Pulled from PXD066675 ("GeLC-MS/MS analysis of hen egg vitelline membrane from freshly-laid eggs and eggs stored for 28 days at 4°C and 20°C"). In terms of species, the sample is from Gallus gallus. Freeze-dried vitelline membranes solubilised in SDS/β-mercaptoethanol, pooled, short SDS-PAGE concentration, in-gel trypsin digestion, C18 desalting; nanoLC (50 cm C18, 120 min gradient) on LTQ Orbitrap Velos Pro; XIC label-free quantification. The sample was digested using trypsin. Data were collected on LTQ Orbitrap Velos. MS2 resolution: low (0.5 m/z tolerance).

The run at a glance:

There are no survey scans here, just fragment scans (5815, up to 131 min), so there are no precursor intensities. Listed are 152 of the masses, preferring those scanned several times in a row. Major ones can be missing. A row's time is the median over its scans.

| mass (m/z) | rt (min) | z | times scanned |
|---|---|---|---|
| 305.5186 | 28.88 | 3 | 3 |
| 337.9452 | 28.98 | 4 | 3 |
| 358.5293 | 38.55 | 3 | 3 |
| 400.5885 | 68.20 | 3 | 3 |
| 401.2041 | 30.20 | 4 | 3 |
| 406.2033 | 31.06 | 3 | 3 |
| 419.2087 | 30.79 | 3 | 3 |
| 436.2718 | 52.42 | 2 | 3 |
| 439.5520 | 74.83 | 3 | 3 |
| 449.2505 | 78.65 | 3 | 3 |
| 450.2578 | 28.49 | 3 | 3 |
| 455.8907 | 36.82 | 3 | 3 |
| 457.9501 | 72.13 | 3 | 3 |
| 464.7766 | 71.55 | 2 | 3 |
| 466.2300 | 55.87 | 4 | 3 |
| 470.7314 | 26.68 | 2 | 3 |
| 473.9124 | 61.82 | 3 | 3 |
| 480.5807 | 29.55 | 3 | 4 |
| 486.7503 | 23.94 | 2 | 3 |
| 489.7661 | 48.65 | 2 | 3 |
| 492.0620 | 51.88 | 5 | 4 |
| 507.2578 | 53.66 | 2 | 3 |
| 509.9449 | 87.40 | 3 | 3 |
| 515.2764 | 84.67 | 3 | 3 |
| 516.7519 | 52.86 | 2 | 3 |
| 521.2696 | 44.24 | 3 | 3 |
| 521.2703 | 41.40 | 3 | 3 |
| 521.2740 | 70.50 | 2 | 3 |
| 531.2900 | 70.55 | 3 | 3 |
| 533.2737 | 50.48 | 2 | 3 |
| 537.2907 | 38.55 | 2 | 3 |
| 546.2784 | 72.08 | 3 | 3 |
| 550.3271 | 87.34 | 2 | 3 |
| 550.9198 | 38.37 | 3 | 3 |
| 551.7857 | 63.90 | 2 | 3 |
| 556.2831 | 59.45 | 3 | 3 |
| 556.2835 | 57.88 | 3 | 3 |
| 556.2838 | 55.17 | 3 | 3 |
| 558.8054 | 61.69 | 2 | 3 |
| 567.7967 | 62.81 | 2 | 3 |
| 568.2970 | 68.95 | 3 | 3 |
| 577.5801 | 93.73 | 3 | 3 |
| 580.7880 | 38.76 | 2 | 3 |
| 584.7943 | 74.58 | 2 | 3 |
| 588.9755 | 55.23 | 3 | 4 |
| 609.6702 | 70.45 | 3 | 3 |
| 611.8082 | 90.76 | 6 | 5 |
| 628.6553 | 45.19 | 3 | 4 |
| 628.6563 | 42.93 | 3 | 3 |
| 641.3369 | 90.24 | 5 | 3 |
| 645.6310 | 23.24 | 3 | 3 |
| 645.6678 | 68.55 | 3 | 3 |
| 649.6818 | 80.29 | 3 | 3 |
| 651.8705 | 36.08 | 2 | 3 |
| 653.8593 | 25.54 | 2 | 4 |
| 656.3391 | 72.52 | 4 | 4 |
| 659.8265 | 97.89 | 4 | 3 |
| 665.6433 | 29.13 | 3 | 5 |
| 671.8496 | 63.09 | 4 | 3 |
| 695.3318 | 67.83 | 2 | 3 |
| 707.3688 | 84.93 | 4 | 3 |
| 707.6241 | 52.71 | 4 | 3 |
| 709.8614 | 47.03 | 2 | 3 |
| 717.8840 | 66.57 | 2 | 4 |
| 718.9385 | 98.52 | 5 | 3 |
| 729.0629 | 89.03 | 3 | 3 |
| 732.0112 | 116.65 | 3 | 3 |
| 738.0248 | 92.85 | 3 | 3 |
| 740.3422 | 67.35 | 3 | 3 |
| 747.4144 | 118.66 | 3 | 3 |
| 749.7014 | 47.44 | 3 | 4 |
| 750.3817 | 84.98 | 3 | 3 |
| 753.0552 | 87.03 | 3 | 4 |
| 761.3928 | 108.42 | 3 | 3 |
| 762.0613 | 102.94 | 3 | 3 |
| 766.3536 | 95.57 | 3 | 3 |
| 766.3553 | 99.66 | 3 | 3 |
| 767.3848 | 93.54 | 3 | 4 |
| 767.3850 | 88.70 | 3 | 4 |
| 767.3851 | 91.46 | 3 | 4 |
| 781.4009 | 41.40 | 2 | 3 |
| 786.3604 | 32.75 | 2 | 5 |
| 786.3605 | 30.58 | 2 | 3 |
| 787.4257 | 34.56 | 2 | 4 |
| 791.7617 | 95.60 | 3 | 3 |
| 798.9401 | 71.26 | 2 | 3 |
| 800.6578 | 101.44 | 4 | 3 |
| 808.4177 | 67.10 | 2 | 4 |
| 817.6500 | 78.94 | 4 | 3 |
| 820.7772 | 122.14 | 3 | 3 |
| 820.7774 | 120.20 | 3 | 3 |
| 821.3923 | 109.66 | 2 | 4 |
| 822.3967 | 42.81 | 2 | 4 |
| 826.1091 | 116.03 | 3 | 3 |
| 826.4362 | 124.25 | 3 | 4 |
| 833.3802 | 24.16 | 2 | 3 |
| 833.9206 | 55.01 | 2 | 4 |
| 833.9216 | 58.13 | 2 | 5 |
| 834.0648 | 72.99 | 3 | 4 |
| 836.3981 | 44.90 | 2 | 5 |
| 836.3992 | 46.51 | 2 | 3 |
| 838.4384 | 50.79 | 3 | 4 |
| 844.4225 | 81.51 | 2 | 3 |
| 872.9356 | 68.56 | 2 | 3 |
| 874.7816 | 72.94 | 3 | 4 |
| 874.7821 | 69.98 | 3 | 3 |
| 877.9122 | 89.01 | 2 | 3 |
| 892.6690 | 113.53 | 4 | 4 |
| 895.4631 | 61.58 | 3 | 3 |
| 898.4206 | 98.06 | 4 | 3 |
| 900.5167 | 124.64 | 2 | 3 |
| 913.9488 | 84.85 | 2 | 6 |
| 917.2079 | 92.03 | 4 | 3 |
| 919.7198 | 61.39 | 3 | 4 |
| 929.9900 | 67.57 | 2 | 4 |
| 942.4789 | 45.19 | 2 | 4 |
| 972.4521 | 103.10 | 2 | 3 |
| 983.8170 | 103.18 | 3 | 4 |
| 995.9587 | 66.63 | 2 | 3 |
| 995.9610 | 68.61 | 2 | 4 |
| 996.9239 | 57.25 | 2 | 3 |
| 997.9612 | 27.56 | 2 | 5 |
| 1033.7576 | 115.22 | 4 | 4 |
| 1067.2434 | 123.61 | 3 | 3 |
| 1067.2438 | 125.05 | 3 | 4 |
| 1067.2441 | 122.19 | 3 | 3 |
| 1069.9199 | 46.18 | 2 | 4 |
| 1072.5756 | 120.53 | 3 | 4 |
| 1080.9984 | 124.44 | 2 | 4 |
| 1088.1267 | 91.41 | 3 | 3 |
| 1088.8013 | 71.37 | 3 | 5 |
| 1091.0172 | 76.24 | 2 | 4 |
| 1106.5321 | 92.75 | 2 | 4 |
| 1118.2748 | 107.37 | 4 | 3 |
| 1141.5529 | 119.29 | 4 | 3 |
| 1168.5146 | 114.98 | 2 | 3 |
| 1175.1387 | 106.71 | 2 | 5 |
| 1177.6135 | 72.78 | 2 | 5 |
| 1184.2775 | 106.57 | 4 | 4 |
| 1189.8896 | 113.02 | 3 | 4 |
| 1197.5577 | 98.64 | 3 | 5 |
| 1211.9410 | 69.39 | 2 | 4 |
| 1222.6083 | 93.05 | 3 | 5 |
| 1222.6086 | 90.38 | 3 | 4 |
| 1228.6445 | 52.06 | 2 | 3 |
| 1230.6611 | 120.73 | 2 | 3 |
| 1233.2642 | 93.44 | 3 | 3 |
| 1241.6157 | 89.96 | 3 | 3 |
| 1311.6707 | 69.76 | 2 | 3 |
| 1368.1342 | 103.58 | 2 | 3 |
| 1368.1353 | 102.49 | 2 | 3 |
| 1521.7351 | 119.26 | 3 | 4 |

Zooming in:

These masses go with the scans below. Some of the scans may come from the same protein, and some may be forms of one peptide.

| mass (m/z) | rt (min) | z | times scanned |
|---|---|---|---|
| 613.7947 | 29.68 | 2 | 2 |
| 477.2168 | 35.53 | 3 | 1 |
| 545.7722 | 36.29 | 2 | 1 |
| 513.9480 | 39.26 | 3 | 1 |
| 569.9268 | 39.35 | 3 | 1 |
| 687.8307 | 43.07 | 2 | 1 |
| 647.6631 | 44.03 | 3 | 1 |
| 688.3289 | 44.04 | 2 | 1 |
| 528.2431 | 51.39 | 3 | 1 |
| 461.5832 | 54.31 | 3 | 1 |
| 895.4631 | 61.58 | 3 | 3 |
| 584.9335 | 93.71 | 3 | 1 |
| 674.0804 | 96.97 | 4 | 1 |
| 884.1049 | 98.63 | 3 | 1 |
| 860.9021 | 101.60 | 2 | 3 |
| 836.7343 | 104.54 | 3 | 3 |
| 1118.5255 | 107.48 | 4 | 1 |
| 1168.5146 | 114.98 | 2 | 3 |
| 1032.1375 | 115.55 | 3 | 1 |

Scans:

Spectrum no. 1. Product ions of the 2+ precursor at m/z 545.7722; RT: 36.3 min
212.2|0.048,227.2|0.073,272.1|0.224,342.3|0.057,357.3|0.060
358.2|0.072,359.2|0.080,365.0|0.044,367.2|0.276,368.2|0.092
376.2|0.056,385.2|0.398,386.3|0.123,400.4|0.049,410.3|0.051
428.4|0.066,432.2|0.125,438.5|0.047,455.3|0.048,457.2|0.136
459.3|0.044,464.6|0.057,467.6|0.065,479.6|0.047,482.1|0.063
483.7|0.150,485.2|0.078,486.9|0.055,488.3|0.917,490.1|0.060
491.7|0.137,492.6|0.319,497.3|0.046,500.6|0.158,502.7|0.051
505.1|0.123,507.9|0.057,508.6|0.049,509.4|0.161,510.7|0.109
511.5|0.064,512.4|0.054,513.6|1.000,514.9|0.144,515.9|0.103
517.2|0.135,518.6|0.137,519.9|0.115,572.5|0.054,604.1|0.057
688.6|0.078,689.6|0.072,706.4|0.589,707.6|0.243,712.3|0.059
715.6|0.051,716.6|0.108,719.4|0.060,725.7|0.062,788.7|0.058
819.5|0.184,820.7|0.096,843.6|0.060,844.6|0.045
Interpreted peaks: y3 (376.2), y6 (706.4), y7 (819.5), b2 (272.1), b3 (385.2), b6 (715.6), b7 (843.6), y3-NH3 (359.2), b3-H2O (367.2), a3 (357.3), b3 M+1 (386.3), y6 M+1 (707.6), y7 M+1 (820.7)
Hits:
1) C(+39.99)KIC(+57.02)GLQTK	tentative
From: Vitelline membrane outer layer protein 1 (VMO1, P41366), if the peptide is right

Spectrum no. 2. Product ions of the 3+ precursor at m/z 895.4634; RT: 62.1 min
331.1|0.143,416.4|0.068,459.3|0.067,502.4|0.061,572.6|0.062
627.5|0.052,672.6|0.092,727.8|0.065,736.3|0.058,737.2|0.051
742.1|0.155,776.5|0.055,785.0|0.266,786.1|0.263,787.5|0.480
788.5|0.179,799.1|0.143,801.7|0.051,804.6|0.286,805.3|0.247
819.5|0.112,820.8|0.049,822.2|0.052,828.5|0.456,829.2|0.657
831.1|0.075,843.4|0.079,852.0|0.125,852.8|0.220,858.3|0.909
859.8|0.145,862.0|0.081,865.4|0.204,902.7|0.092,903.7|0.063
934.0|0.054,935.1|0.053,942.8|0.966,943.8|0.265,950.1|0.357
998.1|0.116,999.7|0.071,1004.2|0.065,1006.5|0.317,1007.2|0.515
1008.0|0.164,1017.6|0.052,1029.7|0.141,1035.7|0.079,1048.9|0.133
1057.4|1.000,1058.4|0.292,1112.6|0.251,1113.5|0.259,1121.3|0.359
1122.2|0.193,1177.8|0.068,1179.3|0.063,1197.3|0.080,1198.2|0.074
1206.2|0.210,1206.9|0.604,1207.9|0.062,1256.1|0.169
Interpreted peaks: y4 (502.4), y7 (787.5), y8 (902.7), y9 (1017.6), y12++ (672.6), y13++ (736.3), y14++ (785.0), y15++ (828.5), y17++ (942.8), y18++ (1006.5), y19++ (1057.4), y20++ (1121.3), y21++ (1177.8), b3 (331.1), b9 (1029.7), b19++ (1035.7), b23++ (1256.1), y15-H2O++ (819.5), y22+++ or b22+++ (804.6), y22++ or b22++ (1206.2), y7 M+1 (788.5), y8 M+1 (903.7)
Hits:
1) IC(+57.02)GLQTKVESPQGLRDDTALNNVR	firm
From: Vitelline membrane outer layer protein 1 (VMO1, P41366)

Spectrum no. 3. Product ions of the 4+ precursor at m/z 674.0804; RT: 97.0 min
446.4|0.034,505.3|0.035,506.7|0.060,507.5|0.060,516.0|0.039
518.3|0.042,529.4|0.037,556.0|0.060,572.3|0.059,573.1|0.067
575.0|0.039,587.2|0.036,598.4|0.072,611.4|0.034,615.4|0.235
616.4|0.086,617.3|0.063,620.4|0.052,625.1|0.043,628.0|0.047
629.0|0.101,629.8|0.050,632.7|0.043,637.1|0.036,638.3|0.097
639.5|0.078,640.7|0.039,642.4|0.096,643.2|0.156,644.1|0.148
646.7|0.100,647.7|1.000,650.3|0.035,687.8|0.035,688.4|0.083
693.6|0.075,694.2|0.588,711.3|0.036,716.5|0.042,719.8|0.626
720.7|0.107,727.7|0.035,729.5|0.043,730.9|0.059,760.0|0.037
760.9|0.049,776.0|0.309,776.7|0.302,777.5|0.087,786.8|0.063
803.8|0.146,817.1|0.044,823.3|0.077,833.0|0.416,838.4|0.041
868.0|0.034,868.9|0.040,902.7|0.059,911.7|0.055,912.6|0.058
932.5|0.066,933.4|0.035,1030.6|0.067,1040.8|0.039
Interpreted peaks: none
Hits: no confident match

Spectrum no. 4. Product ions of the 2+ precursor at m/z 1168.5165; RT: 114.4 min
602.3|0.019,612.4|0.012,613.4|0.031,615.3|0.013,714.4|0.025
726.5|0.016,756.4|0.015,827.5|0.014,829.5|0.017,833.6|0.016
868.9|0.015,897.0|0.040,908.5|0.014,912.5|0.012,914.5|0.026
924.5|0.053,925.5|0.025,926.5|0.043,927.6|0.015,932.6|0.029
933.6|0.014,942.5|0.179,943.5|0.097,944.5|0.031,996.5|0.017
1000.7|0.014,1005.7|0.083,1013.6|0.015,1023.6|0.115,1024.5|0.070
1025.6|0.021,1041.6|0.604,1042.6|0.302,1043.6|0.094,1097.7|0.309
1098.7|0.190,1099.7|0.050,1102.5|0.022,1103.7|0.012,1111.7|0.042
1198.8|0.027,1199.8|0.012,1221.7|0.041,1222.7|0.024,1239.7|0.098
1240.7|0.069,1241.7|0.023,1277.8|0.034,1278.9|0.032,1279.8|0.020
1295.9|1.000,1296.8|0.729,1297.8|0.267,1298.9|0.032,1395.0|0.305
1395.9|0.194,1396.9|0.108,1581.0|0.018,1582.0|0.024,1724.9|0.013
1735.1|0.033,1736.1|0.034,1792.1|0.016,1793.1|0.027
Interpreted peaks: y5 (613.4), y9 (1000.7), y10 (1097.7), y11 (1198.8), y12 (1295.9), y13 (1395.0), y16 (1735.1), b9 (942.5), b10 (1041.6), b12 (1239.7), y8-NH3 (926.5), y12-H2O (1277.8), b9-H2O (924.5), b10-H2O (1023.6), b12-H2O (1221.7), a9 (914.5), b9-H2O M+1 (925.5), y8-NH3 M+1 (927.6), b10 M+1 (1042.6), y10 M+1 (1098.7), y11 M+1 (1199.8), b12 M+1 (1240.7), y12-H2O M+1 (1278.9), y12 M+1 (1296.8), y13 M+1 (1395.9), y16 M+1 (1736.1)
Hits:
1) DPDGC(+57.02)GPGWVPTPGGC(+57.02)LGFFSR	firm
From: Ovocleidin-17 (Q9PRS8)

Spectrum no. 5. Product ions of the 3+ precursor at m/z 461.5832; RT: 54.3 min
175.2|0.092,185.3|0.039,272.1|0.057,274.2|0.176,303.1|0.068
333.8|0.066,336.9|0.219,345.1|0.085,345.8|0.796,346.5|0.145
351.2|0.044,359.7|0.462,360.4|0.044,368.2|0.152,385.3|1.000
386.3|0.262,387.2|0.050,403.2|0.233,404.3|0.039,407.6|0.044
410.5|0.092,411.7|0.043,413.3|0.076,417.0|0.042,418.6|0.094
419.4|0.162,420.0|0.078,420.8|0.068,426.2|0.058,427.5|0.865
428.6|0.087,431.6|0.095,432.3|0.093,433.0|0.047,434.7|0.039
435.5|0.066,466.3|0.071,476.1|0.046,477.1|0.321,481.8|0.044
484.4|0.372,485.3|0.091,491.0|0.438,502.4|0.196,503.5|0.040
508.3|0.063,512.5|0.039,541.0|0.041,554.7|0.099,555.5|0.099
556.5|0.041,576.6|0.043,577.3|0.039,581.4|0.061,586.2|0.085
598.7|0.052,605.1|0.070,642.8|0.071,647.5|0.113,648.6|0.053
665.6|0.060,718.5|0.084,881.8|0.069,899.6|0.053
Interpreted peaks: none
Hits: unassigned

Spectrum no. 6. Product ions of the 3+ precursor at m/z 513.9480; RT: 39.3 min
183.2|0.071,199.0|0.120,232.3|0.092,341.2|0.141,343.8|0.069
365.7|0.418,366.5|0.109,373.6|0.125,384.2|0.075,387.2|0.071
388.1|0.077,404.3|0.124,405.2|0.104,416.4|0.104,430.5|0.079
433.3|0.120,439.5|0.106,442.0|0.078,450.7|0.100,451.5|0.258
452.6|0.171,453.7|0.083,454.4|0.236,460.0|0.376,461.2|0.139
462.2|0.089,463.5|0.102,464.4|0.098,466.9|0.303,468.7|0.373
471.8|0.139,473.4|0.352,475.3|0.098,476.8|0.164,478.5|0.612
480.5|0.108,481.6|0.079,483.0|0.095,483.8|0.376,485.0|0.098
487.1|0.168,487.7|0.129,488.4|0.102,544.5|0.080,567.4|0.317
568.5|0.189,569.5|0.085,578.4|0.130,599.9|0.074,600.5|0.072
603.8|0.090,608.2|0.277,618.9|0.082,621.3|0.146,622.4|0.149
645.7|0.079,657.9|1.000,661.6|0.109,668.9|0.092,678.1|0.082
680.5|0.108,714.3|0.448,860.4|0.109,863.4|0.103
Interpreted peaks: y3 (341.2), y4 (454.4), y5 (567.4), y6 (680.5), y7++ (384.2), y8++ (442.0), y10++ (599.9), y12++ (714.3), b6++ (387.2), b7 (860.4), b11++ (668.9), b8-H2O++ (478.5)
Hits:
1) ILDRC(+57.02)DSILIHGK	firm
From: Sodium/potassium-transporting ATPase subunit alpha-1 (ATP1A1, P09572)

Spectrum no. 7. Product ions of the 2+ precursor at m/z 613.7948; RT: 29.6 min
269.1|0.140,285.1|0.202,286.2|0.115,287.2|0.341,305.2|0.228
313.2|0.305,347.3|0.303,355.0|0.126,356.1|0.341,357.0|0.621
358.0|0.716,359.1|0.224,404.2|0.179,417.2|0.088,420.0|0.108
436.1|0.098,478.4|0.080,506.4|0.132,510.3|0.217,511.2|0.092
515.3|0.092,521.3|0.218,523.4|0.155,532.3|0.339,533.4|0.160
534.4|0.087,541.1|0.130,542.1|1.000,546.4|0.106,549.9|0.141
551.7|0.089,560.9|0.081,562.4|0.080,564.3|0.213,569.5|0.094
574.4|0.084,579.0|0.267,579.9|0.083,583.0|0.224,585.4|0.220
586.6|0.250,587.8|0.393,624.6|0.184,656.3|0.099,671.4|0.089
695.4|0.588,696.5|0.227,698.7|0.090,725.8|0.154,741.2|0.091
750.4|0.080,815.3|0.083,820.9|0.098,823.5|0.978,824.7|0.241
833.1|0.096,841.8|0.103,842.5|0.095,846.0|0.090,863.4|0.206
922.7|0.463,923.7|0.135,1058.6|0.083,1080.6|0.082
Interpreted peaks: y3 (347.3), y4 (510.3), y6 (695.4), y7 (823.5), y8 (922.7), y9++ (542.1), b3 (305.2), b4 (404.2), b5 (532.3), b10 (1080.6), b3-H2O (287.2), b5-NH3 (515.3), b8-NH3 (863.4), y10++ or b6-H2O (585.4), y4 M+1 (511.2), b5 M+1 (533.4), y6 M+1 (696.5), y7 M+1 (824.7), y8 M+1 (923.7)
Hits:
1) GSC(+57.02)VQANYSLK	firm
From: Apolipoprotein D (APOD, A0A8V0YU84)

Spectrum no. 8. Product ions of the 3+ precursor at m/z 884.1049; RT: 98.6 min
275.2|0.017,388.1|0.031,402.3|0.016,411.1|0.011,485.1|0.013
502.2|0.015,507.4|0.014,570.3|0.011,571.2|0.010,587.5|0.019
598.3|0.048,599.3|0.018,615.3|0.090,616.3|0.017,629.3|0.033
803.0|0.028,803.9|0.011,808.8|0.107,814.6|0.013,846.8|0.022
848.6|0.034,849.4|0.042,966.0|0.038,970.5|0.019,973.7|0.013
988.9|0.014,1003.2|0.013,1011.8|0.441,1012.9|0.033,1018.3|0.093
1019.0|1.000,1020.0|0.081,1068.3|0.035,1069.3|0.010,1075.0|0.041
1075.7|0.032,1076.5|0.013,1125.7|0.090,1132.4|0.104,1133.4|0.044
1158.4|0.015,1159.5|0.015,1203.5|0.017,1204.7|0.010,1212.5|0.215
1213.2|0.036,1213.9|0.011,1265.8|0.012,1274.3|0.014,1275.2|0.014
Interpreted peaks: y19++ (1019.0), y20++ (1075.0), y21++ (1132.4), y22++ (1212.5), y22+++ (808.8), b3 (388.1), b5 (615.3), b5-NH3 (598.3), b5-NH3 M+1 (599.3), b5 M+1 (616.3)
Hits:
1) NLC(+57.02)NIPC(+71.04)SALLSSDITASVNC(+57.02)AKK	speculative
From: Lysozyme C (LYZ, P00698), if the peptide is right

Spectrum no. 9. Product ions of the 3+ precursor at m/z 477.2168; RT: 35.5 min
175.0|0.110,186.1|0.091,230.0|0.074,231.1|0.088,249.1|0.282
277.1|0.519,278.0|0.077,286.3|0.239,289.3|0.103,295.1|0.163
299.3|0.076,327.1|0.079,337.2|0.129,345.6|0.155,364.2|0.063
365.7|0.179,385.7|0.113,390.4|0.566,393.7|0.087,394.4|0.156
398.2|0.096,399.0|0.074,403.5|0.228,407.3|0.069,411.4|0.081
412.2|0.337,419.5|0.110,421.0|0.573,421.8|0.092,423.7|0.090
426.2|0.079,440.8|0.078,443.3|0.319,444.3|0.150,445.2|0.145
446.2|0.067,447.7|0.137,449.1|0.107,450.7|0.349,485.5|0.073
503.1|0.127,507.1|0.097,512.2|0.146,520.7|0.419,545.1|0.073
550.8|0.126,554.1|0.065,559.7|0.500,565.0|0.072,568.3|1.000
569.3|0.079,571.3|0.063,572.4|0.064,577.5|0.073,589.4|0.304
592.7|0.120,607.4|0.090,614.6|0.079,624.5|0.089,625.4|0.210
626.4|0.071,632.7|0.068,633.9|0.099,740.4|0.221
Interpreted peaks: y2 (289.3), y3 (390.4), y5 (589.4), y7++ (403.5), y10++ (577.5), b2 (277.1), b3 (364.2), b5 (625.4), b6 (740.4), b8++ (485.5), b9++ (520.7), y5-NH3 (572.4), b5-H2O (607.4), b7-H2O++ (412.2), b5 M+1 (626.4)
Hits:
1) FESNFN(+0.98)TQATNR	fair
2) FESN(+0.98)FNTQATNR	speculative
Same sequence; the site is what is uncertain.
From: Lysozyme C (LYZ, P00698)

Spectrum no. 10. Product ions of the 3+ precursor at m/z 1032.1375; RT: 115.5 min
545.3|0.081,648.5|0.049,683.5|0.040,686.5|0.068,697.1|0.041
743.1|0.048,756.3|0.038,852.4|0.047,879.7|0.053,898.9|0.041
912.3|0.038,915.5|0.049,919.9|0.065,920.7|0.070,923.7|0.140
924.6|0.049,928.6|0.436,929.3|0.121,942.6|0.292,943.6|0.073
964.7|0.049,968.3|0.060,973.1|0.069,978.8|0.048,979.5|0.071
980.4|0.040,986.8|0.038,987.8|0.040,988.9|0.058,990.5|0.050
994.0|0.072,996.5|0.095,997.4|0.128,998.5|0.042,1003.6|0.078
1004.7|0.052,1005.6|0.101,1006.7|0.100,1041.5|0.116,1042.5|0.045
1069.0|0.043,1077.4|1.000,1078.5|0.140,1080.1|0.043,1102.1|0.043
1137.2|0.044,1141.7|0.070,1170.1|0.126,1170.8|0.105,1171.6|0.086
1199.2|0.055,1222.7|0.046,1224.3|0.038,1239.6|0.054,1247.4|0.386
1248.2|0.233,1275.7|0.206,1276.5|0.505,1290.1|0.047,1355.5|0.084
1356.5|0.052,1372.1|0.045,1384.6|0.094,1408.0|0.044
Compared with scan 4, the neutral mass is about 758.37 Da heavier. Recurring here: that scan's b9, b10 and b12.
Interpreted peaks: y5 (648.5), y16++ (928.6), y19++ (1077.4), y20++ (1170.1), y22++ (1247.4), y23++ (1275.7), y24++ (1355.5), y25++ (1384.6), b5 (545.3), b8 (756.3), b9 (942.6), b10 (1041.5), b12 (1239.6), b19++ (964.7), b23++ (1224.3), b9 M+1 (943.6), b10 M+1 (1042.5)
Hits:
1) DPDGC(+57.02)GPGWVPTPGGC(+57.02)LGFFSRELSWSR	good
From: Ovocleidin-17 (Q9PRS8)

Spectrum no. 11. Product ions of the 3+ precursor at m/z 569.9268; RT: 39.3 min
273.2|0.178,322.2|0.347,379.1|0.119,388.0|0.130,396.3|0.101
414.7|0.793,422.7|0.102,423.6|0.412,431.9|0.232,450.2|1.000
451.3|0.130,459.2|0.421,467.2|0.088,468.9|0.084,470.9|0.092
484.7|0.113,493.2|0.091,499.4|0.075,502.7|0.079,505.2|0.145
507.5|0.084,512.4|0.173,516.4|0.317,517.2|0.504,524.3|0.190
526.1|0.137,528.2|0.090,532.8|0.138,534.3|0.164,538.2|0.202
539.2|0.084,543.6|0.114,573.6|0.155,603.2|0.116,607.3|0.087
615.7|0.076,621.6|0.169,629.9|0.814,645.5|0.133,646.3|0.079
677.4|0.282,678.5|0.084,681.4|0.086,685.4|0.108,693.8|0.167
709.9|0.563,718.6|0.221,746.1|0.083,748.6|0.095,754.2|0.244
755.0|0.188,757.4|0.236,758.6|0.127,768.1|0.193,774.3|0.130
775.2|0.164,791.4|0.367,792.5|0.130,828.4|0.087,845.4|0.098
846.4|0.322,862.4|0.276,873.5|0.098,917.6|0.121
Interpreted peaks: y2 (322.2), y3 (450.2), y5 (677.4), y6 (791.4), y6++ (396.3), y7 (862.4), y7++ (431.9), y8++ (467.2), y13++ (718.6), b3 (273.2), b8 (775.2), b9 (846.4), b9++ (423.6), b10++ (459.2), b11++ (516.4), b13++ (629.9), b14++ (693.8), y7-NH3 (845.4), b9-H2O++ (414.7), y3 M+1 (451.3), y5 M+1 (678.5), y6 M+1 (792.5)
Hits:
1) SQGGGDD(+57.02)TAANNIQFR	speculative
2) SQGGGD(+57.02)DTAANNIQFR	speculative
Same sequence; the site is what is uncertain.
From: Vitelline membrane outer layer protein 1 (VMO1, P41366), if the peptide is right

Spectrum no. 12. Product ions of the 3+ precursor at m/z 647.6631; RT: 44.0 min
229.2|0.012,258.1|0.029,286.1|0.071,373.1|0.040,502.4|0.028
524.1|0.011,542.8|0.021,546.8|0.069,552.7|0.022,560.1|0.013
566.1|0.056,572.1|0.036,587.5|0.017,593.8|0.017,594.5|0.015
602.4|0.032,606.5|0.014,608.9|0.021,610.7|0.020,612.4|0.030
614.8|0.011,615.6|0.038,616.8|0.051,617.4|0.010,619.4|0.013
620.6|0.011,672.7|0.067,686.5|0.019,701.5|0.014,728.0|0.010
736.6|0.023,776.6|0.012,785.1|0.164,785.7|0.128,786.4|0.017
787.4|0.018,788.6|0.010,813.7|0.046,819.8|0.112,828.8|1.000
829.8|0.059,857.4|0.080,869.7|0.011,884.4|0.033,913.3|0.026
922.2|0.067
Relative to scan 2, the neutral mass is about 743.40 Da lighter. Shared peaks include scan 2's y4, y12++, y13++, y14++ and y15++. Shifted by that mass: scan 2's b9 to 286.1 (b2 here).
Interpreted peaks: y4 (502.4), y12++ (672.7), y13++ (736.6), y14++ (785.1), y15++ (828.8), b2 (286.1), b3 (373.1), a2 (258.1), y15-H2O++ or y15-NH3++ (819.8)
Hits:
1) VE(+57.02)SPQGLRDDTALNNVR	fair
From: Vitelline membrane outer layer protein 1 (VMO1, P41366), if the peptide is right

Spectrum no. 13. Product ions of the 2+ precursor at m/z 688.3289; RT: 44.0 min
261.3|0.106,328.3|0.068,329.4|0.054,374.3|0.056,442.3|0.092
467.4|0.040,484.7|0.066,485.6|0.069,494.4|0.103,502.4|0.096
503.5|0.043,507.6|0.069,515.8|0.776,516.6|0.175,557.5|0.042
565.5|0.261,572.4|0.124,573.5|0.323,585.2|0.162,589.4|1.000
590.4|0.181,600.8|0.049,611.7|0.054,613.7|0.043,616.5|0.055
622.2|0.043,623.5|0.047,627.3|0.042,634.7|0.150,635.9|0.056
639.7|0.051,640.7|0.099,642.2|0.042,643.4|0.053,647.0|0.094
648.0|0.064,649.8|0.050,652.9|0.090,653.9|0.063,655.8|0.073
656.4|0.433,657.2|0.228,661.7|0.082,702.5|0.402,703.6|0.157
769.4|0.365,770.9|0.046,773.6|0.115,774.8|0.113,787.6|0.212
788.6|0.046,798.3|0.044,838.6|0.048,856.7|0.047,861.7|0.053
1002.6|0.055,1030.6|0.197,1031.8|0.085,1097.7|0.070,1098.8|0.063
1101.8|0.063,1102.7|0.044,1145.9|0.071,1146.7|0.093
Interpreted peaks: y2 (261.3), y3 (374.3), y4 (502.4), y5 (589.4), y6 (702.5), y7 (773.6), y8++ (467.4), y9 (1030.6), y9++ (515.8), y10++ (573.5), b7 (787.6), b9 (1002.6), y5-NH3 (572.4), b3-H2O (328.3), b5-H2O (585.2), b6-H2O (656.4), b7-H2O (769.4), b10-H2O (1097.7), y4 M+1 (503.5), y5 M+1 (590.4), b6-H2O M+1 (657.2), y6 M+1 (703.6), b7 M+1 (788.6), y9 M+1 (1031.8)
Hits:
1) ETDPC(+57.02)ALSQLNK	firm
From: Mucin-6 (MUC6, F1NBL0)

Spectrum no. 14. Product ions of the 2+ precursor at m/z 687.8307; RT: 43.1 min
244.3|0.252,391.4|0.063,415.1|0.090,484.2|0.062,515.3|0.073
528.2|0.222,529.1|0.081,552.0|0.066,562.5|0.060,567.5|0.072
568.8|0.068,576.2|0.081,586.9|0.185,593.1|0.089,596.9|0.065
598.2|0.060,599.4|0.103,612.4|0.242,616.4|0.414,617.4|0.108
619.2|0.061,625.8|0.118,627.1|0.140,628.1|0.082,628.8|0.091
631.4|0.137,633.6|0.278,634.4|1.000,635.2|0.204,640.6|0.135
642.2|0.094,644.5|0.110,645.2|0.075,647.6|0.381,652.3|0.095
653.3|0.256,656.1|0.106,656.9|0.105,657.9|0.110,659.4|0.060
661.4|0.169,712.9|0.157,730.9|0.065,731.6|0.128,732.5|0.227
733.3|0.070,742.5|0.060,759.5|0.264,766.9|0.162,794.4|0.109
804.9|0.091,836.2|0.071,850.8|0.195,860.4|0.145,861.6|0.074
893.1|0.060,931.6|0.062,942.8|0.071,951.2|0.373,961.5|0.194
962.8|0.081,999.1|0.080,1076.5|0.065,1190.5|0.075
Interpreted peaks: y2 (244.3), y3 (391.4), y5 (616.4), y6 (731.6), y7 (860.4), y8 (961.5), y9 (1076.5), y10++ (567.5), y11 (1190.5), y12++ (631.4), b6 (515.3), b7 (644.5), b8 (759.5), y5-NH3 (599.4), y5 M+1 (617.4), y7 M+1 (861.6)
Hits:
1) LAGGDTEDPQFPK	firm
From: Sulfhydryl oxidase 1 (QSOX1, Q8JGM4)

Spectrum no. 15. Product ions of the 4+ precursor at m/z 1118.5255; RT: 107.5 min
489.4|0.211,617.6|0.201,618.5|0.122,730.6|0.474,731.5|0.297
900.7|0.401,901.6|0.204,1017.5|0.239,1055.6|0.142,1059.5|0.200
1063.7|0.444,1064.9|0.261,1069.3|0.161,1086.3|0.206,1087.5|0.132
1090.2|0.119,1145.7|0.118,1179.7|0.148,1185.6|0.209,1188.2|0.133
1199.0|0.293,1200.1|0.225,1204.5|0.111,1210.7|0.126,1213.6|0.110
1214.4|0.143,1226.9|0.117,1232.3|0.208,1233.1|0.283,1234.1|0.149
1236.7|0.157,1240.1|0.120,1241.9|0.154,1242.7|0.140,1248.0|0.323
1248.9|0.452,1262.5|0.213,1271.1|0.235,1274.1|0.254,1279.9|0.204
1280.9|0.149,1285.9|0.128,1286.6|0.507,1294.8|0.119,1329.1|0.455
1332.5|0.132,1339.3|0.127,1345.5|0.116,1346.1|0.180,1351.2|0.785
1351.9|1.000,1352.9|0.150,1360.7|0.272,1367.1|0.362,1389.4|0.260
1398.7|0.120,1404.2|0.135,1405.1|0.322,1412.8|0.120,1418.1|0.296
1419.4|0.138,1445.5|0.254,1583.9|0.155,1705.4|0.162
Interpreted peaks: y4 (489.4), y5 (617.6), y6 (730.6), y8 (900.7), y9 (1063.7), y11 (1279.9), y28+++ (1055.6), y32+++ (1199.0), b11 (1179.7), b14 (1583.9), b34+++ (1248.0), y8 M+1 (901.6), y9 M+1 (1064.9), y11 M+1 (1280.9)
Hits:
1) GYSLGNWVC(+57.02)AAKFESNFNTQATNRNTDGSTDYGILQINSR picked at isotope +1	fair
2) GYSLGNWVC(+57.02)AAKFESNFNTQATNRN(+0.98)TDGSTDYGILQINSR	speculative
From: Lysozyme C (LYZ, P00698), if the peptide is right

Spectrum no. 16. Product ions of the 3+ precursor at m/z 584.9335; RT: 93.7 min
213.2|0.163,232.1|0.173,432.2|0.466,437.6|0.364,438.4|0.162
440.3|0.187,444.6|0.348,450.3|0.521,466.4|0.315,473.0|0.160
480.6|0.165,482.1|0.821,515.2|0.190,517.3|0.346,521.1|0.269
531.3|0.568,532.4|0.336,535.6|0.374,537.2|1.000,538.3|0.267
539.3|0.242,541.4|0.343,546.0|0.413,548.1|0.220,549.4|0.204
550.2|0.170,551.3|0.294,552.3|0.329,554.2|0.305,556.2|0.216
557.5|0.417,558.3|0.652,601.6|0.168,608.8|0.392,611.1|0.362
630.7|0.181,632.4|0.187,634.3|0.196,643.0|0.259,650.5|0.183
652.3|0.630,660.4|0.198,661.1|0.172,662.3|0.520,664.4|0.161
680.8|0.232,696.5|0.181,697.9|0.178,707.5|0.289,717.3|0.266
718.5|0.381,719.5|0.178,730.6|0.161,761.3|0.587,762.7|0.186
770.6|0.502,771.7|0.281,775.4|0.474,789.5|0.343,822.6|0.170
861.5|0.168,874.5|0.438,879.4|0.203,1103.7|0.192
Interpreted peaks: y2 (232.1), y3 (450.3), y4 (537.2), y5 (650.5), y6 (707.5), y7 (822.6), y8 (879.4), y8++ (440.3), b6 (662.3), b7 (775.4), b8 (874.5), b8++ (437.6), b9++ (466.4), b11++ (552.3), b12++ (608.8), b13++ (652.3), b14++ (761.3), y5-H2O (632.4), a6 (634.3), y4 M+1 (538.3)
Hits:
1) C(+57.02)SDEAVLVGDGLSW(+31.99)GR	good
From: Vitelline membrane outer layer protein 1 (VMO1, P41366)

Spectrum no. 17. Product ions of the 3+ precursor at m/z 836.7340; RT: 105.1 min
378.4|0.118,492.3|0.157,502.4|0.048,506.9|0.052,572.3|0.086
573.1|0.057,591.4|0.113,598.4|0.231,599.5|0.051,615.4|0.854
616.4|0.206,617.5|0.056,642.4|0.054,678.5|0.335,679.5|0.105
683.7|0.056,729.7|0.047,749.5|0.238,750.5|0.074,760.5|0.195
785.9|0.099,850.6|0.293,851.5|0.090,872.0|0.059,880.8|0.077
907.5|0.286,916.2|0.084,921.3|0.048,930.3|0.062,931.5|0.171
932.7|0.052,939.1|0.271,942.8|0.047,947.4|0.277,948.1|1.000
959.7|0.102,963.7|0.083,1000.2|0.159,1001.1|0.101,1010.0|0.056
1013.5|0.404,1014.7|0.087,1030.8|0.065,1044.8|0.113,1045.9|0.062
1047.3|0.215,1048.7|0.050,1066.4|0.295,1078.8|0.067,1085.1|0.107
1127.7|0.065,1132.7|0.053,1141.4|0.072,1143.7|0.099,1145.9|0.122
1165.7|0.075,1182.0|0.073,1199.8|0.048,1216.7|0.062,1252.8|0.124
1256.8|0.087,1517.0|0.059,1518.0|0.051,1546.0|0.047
Interpreted peaks: y3 (378.4), y4 (492.3), y5 (591.4), y6 (678.5), y7 (749.5), y8 (850.6), y9 (963.7), y10 (1078.8), y11 (1165.7), y12 (1252.8), y13++ (683.7), y18++ (947.4), y21++ (1141.4), b4 (502.4), b5 (615.4), b10 (1143.7), b11 (1256.8), b16++ (880.8), b17++ (916.2), b20++ (1066.4), b5-NH3 (598.4), b9-NH3 (1013.5), b19-H2O++ (1000.2), a8 (931.5), b18++ or b8 (959.7), b5-NH3 M+1 (599.5), b5 M+1 (616.4), y6 M+1 (679.5), y7 M+1 (750.5), y8 M+1 (851.5), b9-NH3 M+1 (1014.7)
Hits:
1) NLC(+57.02)NIPC(+57.02)SALLSSDITASVNC(+57.02)AK	firm
From: Lysozyme C (LYZ, P00698)

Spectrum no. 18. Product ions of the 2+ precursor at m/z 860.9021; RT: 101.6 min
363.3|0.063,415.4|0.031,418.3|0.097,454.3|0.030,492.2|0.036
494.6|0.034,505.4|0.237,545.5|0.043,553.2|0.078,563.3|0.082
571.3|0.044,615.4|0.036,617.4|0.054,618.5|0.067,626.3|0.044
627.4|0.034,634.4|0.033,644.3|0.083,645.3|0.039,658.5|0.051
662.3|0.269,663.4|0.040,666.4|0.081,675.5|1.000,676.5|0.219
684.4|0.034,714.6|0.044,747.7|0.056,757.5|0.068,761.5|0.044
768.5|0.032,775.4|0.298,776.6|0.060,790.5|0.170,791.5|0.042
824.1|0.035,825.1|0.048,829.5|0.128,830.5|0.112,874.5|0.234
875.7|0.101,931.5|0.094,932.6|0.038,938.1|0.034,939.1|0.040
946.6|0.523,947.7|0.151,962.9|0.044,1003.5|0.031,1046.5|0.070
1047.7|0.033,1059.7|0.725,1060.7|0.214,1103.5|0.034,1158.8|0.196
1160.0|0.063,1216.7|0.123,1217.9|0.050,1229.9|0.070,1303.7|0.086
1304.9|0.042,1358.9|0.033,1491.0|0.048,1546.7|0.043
Compared with scan 16, this peptide measures about 31.99 Da lighter. The peaks in common include that scan's b6, b7 and b8. Shifted by that mass: scan 16's y3 to 418.3, y4 to 505.4, y5 to 618.5, y6 to 675.5, y7 to 790.5.
Interpreted peaks: y3 (418.3), y4 (505.4), y5 (618.5), y6 (675.5), y7 (790.5), y9 (946.6), y10 (1059.7), y11 (1158.8), y12 (1229.9), y13 (1358.9), b3 (363.3), b4 (492.2), b5 (563.3), b6 (662.3), b7 (775.4), b8 (874.5), b9 (931.5), b10 (1046.5), b11 (1103.5), b12 (1216.7), b13 (1303.7), b15 (1546.7), y6-NH3 (658.5), y8-H2O (829.5), b6-H2O (644.3), b7-H2O (757.5), a6 (634.4), b6 M+1 (663.4), y6 M+1 (676.5), b7 M+1 (776.6), y7 M+1 (791.5), b8 M+1 (875.7), b9 M+1 (932.6), y9 M+1 (947.7), b10 M+1 (1047.7), y10 M+1 (1060.7), y11 M+1 (1160.0), b13 M+1 (1304.9)
Hits:
1) C(+57.02)SDEAVLVGDGLSWGR	firm
From: Vitelline membrane outer layer protein 1 (VMO1, P41366)

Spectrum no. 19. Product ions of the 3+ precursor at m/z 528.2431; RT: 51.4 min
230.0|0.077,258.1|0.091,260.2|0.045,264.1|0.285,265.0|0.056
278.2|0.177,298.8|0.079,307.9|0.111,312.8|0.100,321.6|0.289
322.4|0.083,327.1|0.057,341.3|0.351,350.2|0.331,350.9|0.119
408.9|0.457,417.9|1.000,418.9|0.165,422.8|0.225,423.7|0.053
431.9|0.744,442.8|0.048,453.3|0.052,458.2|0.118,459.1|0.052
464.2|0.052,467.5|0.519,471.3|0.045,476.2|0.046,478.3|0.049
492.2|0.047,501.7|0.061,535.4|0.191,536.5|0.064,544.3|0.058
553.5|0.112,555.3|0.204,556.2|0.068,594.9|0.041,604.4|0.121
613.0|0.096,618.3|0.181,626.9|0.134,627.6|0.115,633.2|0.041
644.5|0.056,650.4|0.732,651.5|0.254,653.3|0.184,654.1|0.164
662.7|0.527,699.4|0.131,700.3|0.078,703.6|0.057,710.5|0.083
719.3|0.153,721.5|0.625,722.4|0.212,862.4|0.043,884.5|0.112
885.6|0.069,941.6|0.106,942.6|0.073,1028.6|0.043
Interpreted peaks: y2 (260.2), y4 (478.3), y5 (535.4), b5++ (322.4), b6++ (350.9), b7++ (431.9), b8++ (467.5), b10++ (553.5), b11++ (626.9), b13++ (719.3), b12-H2O++ (653.3), y12++ or b12++ (662.7), y5 M+1 (536.5)
Hits:
1) (-17.03)-QFC(+57.02)HSGYANGFALK	firm
From: Vitelline membrane outer layer protein 1 (VMO1, P41366)

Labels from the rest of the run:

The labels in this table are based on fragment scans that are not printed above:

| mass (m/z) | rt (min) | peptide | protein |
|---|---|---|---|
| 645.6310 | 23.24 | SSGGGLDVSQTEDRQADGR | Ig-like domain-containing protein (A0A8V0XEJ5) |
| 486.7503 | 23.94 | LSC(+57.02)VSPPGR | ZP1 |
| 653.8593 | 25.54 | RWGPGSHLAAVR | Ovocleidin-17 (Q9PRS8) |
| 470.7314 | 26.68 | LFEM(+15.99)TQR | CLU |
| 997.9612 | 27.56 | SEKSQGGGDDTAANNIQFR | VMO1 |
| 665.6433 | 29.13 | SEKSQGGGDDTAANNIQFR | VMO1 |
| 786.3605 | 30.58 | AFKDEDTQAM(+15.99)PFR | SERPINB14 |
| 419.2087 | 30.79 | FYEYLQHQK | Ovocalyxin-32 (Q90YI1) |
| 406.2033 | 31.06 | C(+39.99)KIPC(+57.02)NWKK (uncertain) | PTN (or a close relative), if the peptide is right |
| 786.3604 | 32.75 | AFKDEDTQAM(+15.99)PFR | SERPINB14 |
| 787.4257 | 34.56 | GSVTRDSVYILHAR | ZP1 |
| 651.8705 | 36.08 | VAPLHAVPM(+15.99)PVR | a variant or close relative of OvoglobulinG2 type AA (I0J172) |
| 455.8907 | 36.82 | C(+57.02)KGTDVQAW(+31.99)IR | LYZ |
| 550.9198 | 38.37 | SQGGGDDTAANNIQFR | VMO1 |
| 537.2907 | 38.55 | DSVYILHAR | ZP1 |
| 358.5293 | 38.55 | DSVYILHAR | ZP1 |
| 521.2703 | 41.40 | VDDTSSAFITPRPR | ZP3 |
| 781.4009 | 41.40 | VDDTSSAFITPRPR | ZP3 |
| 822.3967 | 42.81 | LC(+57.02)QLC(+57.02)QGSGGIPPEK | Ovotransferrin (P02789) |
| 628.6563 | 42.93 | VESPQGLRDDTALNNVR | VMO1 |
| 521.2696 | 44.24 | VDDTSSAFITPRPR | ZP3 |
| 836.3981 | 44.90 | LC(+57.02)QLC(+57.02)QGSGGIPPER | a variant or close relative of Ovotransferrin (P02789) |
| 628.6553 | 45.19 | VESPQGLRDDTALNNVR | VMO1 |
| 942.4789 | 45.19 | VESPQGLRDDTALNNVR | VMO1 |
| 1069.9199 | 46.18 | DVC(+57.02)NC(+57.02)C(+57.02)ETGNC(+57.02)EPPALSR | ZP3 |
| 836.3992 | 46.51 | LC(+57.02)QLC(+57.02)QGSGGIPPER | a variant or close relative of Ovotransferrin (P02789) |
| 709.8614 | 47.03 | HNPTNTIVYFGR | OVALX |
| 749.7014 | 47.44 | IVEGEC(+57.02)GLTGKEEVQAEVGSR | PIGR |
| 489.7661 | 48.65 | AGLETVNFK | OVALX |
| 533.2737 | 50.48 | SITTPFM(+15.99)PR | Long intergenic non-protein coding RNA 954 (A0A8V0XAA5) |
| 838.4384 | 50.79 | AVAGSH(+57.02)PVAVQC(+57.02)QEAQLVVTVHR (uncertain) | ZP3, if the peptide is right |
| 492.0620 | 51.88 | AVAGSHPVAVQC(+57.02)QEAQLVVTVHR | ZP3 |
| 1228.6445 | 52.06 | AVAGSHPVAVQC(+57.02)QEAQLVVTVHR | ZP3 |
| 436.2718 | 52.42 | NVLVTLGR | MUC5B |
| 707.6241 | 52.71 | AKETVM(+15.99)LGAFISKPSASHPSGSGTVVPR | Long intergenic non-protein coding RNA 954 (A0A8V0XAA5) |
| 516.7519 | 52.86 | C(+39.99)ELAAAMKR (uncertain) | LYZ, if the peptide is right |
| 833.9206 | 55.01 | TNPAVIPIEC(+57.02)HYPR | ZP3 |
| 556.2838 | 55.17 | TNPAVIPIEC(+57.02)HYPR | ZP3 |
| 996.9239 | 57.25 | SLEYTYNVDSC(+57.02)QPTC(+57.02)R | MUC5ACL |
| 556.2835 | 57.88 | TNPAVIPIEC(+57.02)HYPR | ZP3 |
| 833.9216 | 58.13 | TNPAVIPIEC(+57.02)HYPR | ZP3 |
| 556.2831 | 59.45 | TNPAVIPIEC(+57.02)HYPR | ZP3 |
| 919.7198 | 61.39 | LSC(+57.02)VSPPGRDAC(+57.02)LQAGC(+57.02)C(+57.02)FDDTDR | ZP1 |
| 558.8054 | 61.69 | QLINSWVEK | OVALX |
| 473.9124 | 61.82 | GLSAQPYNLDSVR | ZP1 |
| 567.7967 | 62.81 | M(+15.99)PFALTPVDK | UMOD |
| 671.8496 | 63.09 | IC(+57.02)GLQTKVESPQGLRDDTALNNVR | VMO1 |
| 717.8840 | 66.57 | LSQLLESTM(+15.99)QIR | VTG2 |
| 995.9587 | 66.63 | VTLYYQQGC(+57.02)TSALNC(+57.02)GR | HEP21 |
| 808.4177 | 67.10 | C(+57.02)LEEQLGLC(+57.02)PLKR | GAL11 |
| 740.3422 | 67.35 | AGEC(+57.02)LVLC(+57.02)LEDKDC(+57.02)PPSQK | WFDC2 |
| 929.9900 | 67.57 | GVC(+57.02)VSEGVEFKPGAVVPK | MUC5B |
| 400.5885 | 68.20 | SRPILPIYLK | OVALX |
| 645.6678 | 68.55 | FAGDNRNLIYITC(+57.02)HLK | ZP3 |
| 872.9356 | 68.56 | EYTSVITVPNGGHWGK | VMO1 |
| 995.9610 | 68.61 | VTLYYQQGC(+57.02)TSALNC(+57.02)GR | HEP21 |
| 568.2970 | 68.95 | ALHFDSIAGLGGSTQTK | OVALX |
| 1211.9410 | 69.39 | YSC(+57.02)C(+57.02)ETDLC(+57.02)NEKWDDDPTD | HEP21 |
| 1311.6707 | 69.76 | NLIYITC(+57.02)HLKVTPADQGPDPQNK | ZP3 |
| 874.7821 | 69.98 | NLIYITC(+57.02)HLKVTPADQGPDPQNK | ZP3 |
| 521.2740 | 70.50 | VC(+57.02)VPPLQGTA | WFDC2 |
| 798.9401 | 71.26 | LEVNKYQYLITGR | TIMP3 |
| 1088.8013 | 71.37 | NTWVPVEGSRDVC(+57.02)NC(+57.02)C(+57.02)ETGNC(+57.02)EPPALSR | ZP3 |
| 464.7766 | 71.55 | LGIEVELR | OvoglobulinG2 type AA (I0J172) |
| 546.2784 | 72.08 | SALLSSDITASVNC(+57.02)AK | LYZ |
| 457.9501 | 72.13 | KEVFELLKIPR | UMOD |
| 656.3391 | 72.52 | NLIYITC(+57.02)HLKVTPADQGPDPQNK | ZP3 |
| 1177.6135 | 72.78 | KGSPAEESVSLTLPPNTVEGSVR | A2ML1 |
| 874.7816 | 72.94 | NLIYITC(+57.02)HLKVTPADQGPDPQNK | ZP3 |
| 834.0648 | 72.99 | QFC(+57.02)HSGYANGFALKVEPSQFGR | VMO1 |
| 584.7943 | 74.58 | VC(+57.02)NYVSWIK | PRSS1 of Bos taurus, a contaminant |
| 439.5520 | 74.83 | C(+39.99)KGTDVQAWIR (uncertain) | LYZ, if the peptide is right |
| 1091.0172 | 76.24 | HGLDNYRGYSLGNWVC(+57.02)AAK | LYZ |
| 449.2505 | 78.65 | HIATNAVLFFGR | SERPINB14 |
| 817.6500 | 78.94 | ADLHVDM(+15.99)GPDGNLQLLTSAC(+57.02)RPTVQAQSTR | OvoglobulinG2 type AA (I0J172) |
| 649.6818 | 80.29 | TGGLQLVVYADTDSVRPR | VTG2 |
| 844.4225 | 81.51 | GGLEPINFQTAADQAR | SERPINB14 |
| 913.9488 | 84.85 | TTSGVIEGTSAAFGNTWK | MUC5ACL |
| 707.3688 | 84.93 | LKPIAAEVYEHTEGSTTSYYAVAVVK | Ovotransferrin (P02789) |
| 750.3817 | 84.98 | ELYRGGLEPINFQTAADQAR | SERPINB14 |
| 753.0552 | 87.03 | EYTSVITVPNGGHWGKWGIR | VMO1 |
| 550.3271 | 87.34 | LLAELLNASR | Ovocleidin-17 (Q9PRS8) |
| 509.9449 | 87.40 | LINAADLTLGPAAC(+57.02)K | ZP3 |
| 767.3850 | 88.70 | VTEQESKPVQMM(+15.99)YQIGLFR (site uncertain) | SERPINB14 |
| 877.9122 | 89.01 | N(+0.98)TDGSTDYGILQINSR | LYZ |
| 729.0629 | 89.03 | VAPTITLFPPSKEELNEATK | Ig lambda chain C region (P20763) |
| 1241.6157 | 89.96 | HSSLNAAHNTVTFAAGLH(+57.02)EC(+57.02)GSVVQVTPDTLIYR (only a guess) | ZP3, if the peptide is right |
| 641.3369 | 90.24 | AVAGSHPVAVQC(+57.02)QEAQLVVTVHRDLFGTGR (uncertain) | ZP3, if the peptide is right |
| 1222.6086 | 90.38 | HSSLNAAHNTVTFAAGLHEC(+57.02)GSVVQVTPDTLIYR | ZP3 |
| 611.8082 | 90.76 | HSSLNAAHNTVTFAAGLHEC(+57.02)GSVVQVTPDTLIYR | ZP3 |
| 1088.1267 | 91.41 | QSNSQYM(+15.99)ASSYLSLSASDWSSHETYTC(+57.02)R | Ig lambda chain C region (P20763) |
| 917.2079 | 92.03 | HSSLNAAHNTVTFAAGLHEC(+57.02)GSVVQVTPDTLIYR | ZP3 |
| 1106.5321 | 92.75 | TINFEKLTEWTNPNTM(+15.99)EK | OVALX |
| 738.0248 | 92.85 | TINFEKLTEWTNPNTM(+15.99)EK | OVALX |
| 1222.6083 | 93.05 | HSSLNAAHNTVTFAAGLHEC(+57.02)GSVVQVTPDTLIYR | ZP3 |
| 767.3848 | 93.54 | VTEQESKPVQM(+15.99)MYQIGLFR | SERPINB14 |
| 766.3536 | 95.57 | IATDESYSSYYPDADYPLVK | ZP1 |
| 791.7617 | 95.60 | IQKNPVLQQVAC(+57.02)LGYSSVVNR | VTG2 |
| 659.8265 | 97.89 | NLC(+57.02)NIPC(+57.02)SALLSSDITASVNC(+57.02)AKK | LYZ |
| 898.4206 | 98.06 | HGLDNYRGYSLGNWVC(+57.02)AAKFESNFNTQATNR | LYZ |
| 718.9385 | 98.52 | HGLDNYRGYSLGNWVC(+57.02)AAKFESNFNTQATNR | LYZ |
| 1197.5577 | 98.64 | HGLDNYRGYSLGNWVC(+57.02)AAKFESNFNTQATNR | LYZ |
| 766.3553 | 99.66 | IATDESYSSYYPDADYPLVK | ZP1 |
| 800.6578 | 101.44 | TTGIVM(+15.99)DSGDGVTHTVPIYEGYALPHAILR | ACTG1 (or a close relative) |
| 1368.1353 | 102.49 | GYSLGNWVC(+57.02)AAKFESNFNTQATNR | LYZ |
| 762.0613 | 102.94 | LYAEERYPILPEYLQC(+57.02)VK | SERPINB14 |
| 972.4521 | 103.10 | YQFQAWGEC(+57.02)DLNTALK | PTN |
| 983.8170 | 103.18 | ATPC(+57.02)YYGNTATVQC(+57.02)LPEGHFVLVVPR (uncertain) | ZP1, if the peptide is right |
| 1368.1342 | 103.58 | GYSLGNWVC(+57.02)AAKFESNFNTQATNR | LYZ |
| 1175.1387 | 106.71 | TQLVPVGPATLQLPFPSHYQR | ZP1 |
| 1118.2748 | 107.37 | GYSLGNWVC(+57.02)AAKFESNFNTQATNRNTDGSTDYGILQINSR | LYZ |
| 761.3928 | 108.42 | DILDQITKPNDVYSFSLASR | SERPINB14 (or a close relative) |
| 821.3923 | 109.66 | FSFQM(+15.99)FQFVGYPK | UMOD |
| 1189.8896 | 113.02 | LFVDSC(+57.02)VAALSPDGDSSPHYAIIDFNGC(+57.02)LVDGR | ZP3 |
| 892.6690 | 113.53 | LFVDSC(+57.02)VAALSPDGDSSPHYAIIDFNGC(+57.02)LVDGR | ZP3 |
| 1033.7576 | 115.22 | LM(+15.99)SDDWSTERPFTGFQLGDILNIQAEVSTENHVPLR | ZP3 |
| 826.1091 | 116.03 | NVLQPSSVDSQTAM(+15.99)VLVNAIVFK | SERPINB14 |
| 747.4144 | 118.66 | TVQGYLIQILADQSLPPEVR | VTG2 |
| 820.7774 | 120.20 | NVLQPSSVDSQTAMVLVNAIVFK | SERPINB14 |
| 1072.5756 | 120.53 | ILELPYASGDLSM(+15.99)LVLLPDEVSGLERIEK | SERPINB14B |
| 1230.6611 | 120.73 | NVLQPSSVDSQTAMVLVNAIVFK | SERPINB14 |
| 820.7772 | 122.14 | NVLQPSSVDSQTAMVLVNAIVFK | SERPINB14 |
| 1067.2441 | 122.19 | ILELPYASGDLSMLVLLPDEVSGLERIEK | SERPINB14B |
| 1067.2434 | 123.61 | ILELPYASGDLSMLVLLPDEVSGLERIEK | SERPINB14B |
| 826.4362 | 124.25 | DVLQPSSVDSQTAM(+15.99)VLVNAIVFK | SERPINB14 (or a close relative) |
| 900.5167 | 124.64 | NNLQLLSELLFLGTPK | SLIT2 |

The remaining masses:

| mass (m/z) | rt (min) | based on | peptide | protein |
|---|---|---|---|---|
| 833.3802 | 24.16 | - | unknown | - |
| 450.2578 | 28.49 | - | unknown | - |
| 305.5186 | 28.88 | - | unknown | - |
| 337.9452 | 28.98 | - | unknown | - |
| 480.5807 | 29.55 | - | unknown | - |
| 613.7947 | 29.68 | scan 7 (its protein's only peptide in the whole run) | GSC(+57.02)VQANYSLK | APOD (rests on one peptide) |
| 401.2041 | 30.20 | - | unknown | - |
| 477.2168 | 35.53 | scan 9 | FESNFN(+0.98)TQATNR (site uncertain) | LYZ |
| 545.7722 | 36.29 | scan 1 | C(+39.99)KIC(+57.02)GLQTK (only a guess) | VMO1, if the peptide is right |
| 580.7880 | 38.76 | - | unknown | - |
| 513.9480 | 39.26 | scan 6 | ILDRC(+57.02)DSILIHGK | ATP1A1 |
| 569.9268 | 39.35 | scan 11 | SQGGGDD(+57.02)TAANNIQFR (only a guess) | VMO1, if the peptide is right |
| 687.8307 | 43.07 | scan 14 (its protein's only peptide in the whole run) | LAGGDTEDPQFPK | QSOX1 (rests on one peptide) |
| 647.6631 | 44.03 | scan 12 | VE(+57.02)SPQGLRDDTALNNVR (uncertain) | VMO1, if the peptide is right |
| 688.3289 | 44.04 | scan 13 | ETDPC(+57.02)ALSQLNK | MUC6 |
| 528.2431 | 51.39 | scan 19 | (-17.03)-QFC(+57.02)HSGYANGFALK | VMO1 |
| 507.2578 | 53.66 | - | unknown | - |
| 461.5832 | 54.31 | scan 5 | unknown | - |
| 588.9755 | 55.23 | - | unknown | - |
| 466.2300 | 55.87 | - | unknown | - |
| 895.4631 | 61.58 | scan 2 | IC(+57.02)GLQTKVESPQGLRDDTALNNVR | VMO1 |
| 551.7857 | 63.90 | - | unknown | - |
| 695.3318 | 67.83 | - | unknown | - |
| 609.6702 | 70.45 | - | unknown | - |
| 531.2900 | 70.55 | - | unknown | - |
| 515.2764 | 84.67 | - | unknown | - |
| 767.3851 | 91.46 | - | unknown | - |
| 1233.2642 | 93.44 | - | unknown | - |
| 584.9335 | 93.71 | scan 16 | C(+57.02)SDEAVLVGDGLSW(+31.99)GR | VMO1 |
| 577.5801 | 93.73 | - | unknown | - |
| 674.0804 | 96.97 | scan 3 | unknown | - |
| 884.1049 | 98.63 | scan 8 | NLC(+57.02)NIPC(+71.04)SALLSSDITASVNC(+57.02)AKK (only a guess) | LYZ, if the peptide is right |
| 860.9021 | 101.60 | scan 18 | C(+57.02)SDEAVLVGDGLSWGR | VMO1 |
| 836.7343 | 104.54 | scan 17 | NLC(+57.02)NIPC(+57.02)SALLSSDITASVNC(+57.02)AK | LYZ |
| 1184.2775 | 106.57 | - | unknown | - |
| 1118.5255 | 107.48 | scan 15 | GYSLGNWVC(+57.02)AAKFESNFNTQATNRNTDGSTDYGILQINSR picked at isotope +1 (uncertain) | LYZ, if the peptide is right |
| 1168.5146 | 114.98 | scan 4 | DPDGC(+57.02)GPGWVPTPGGC(+57.02)LGFFSR | Ovocleidin-17 (Q9PRS8) |
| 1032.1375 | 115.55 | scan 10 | DPDGC(+57.02)GPGWVPTPGGC(+57.02)LGFFSRELSWSR | Ovocleidin-17 (Q9PRS8) |
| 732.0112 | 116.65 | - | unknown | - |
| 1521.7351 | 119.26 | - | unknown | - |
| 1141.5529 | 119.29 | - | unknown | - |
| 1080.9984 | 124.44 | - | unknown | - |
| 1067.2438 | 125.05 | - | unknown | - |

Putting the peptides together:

- Scans 2, 16, 18 and 19: 3 peptides of Vitelline membrane outer layer protein 1 (VMO1, P41366). These scans cover residues 44-57, 130-145 and 155-178 of its 183 residues. Scans 1, 11 and 12 may belong here too.
- Scans 4 and 10: 2 peptides of Ovocleidin-17 (Q9PRS8). These scans cover residues 1-28 of its 142 residues.
- Scans 9 and 17: 2 peptides of Lysozyme C (LYZ, P00698). These scans cover residues 52-63 and 92-114 of its 147 residues. Scans 8 and 15 may belong here too.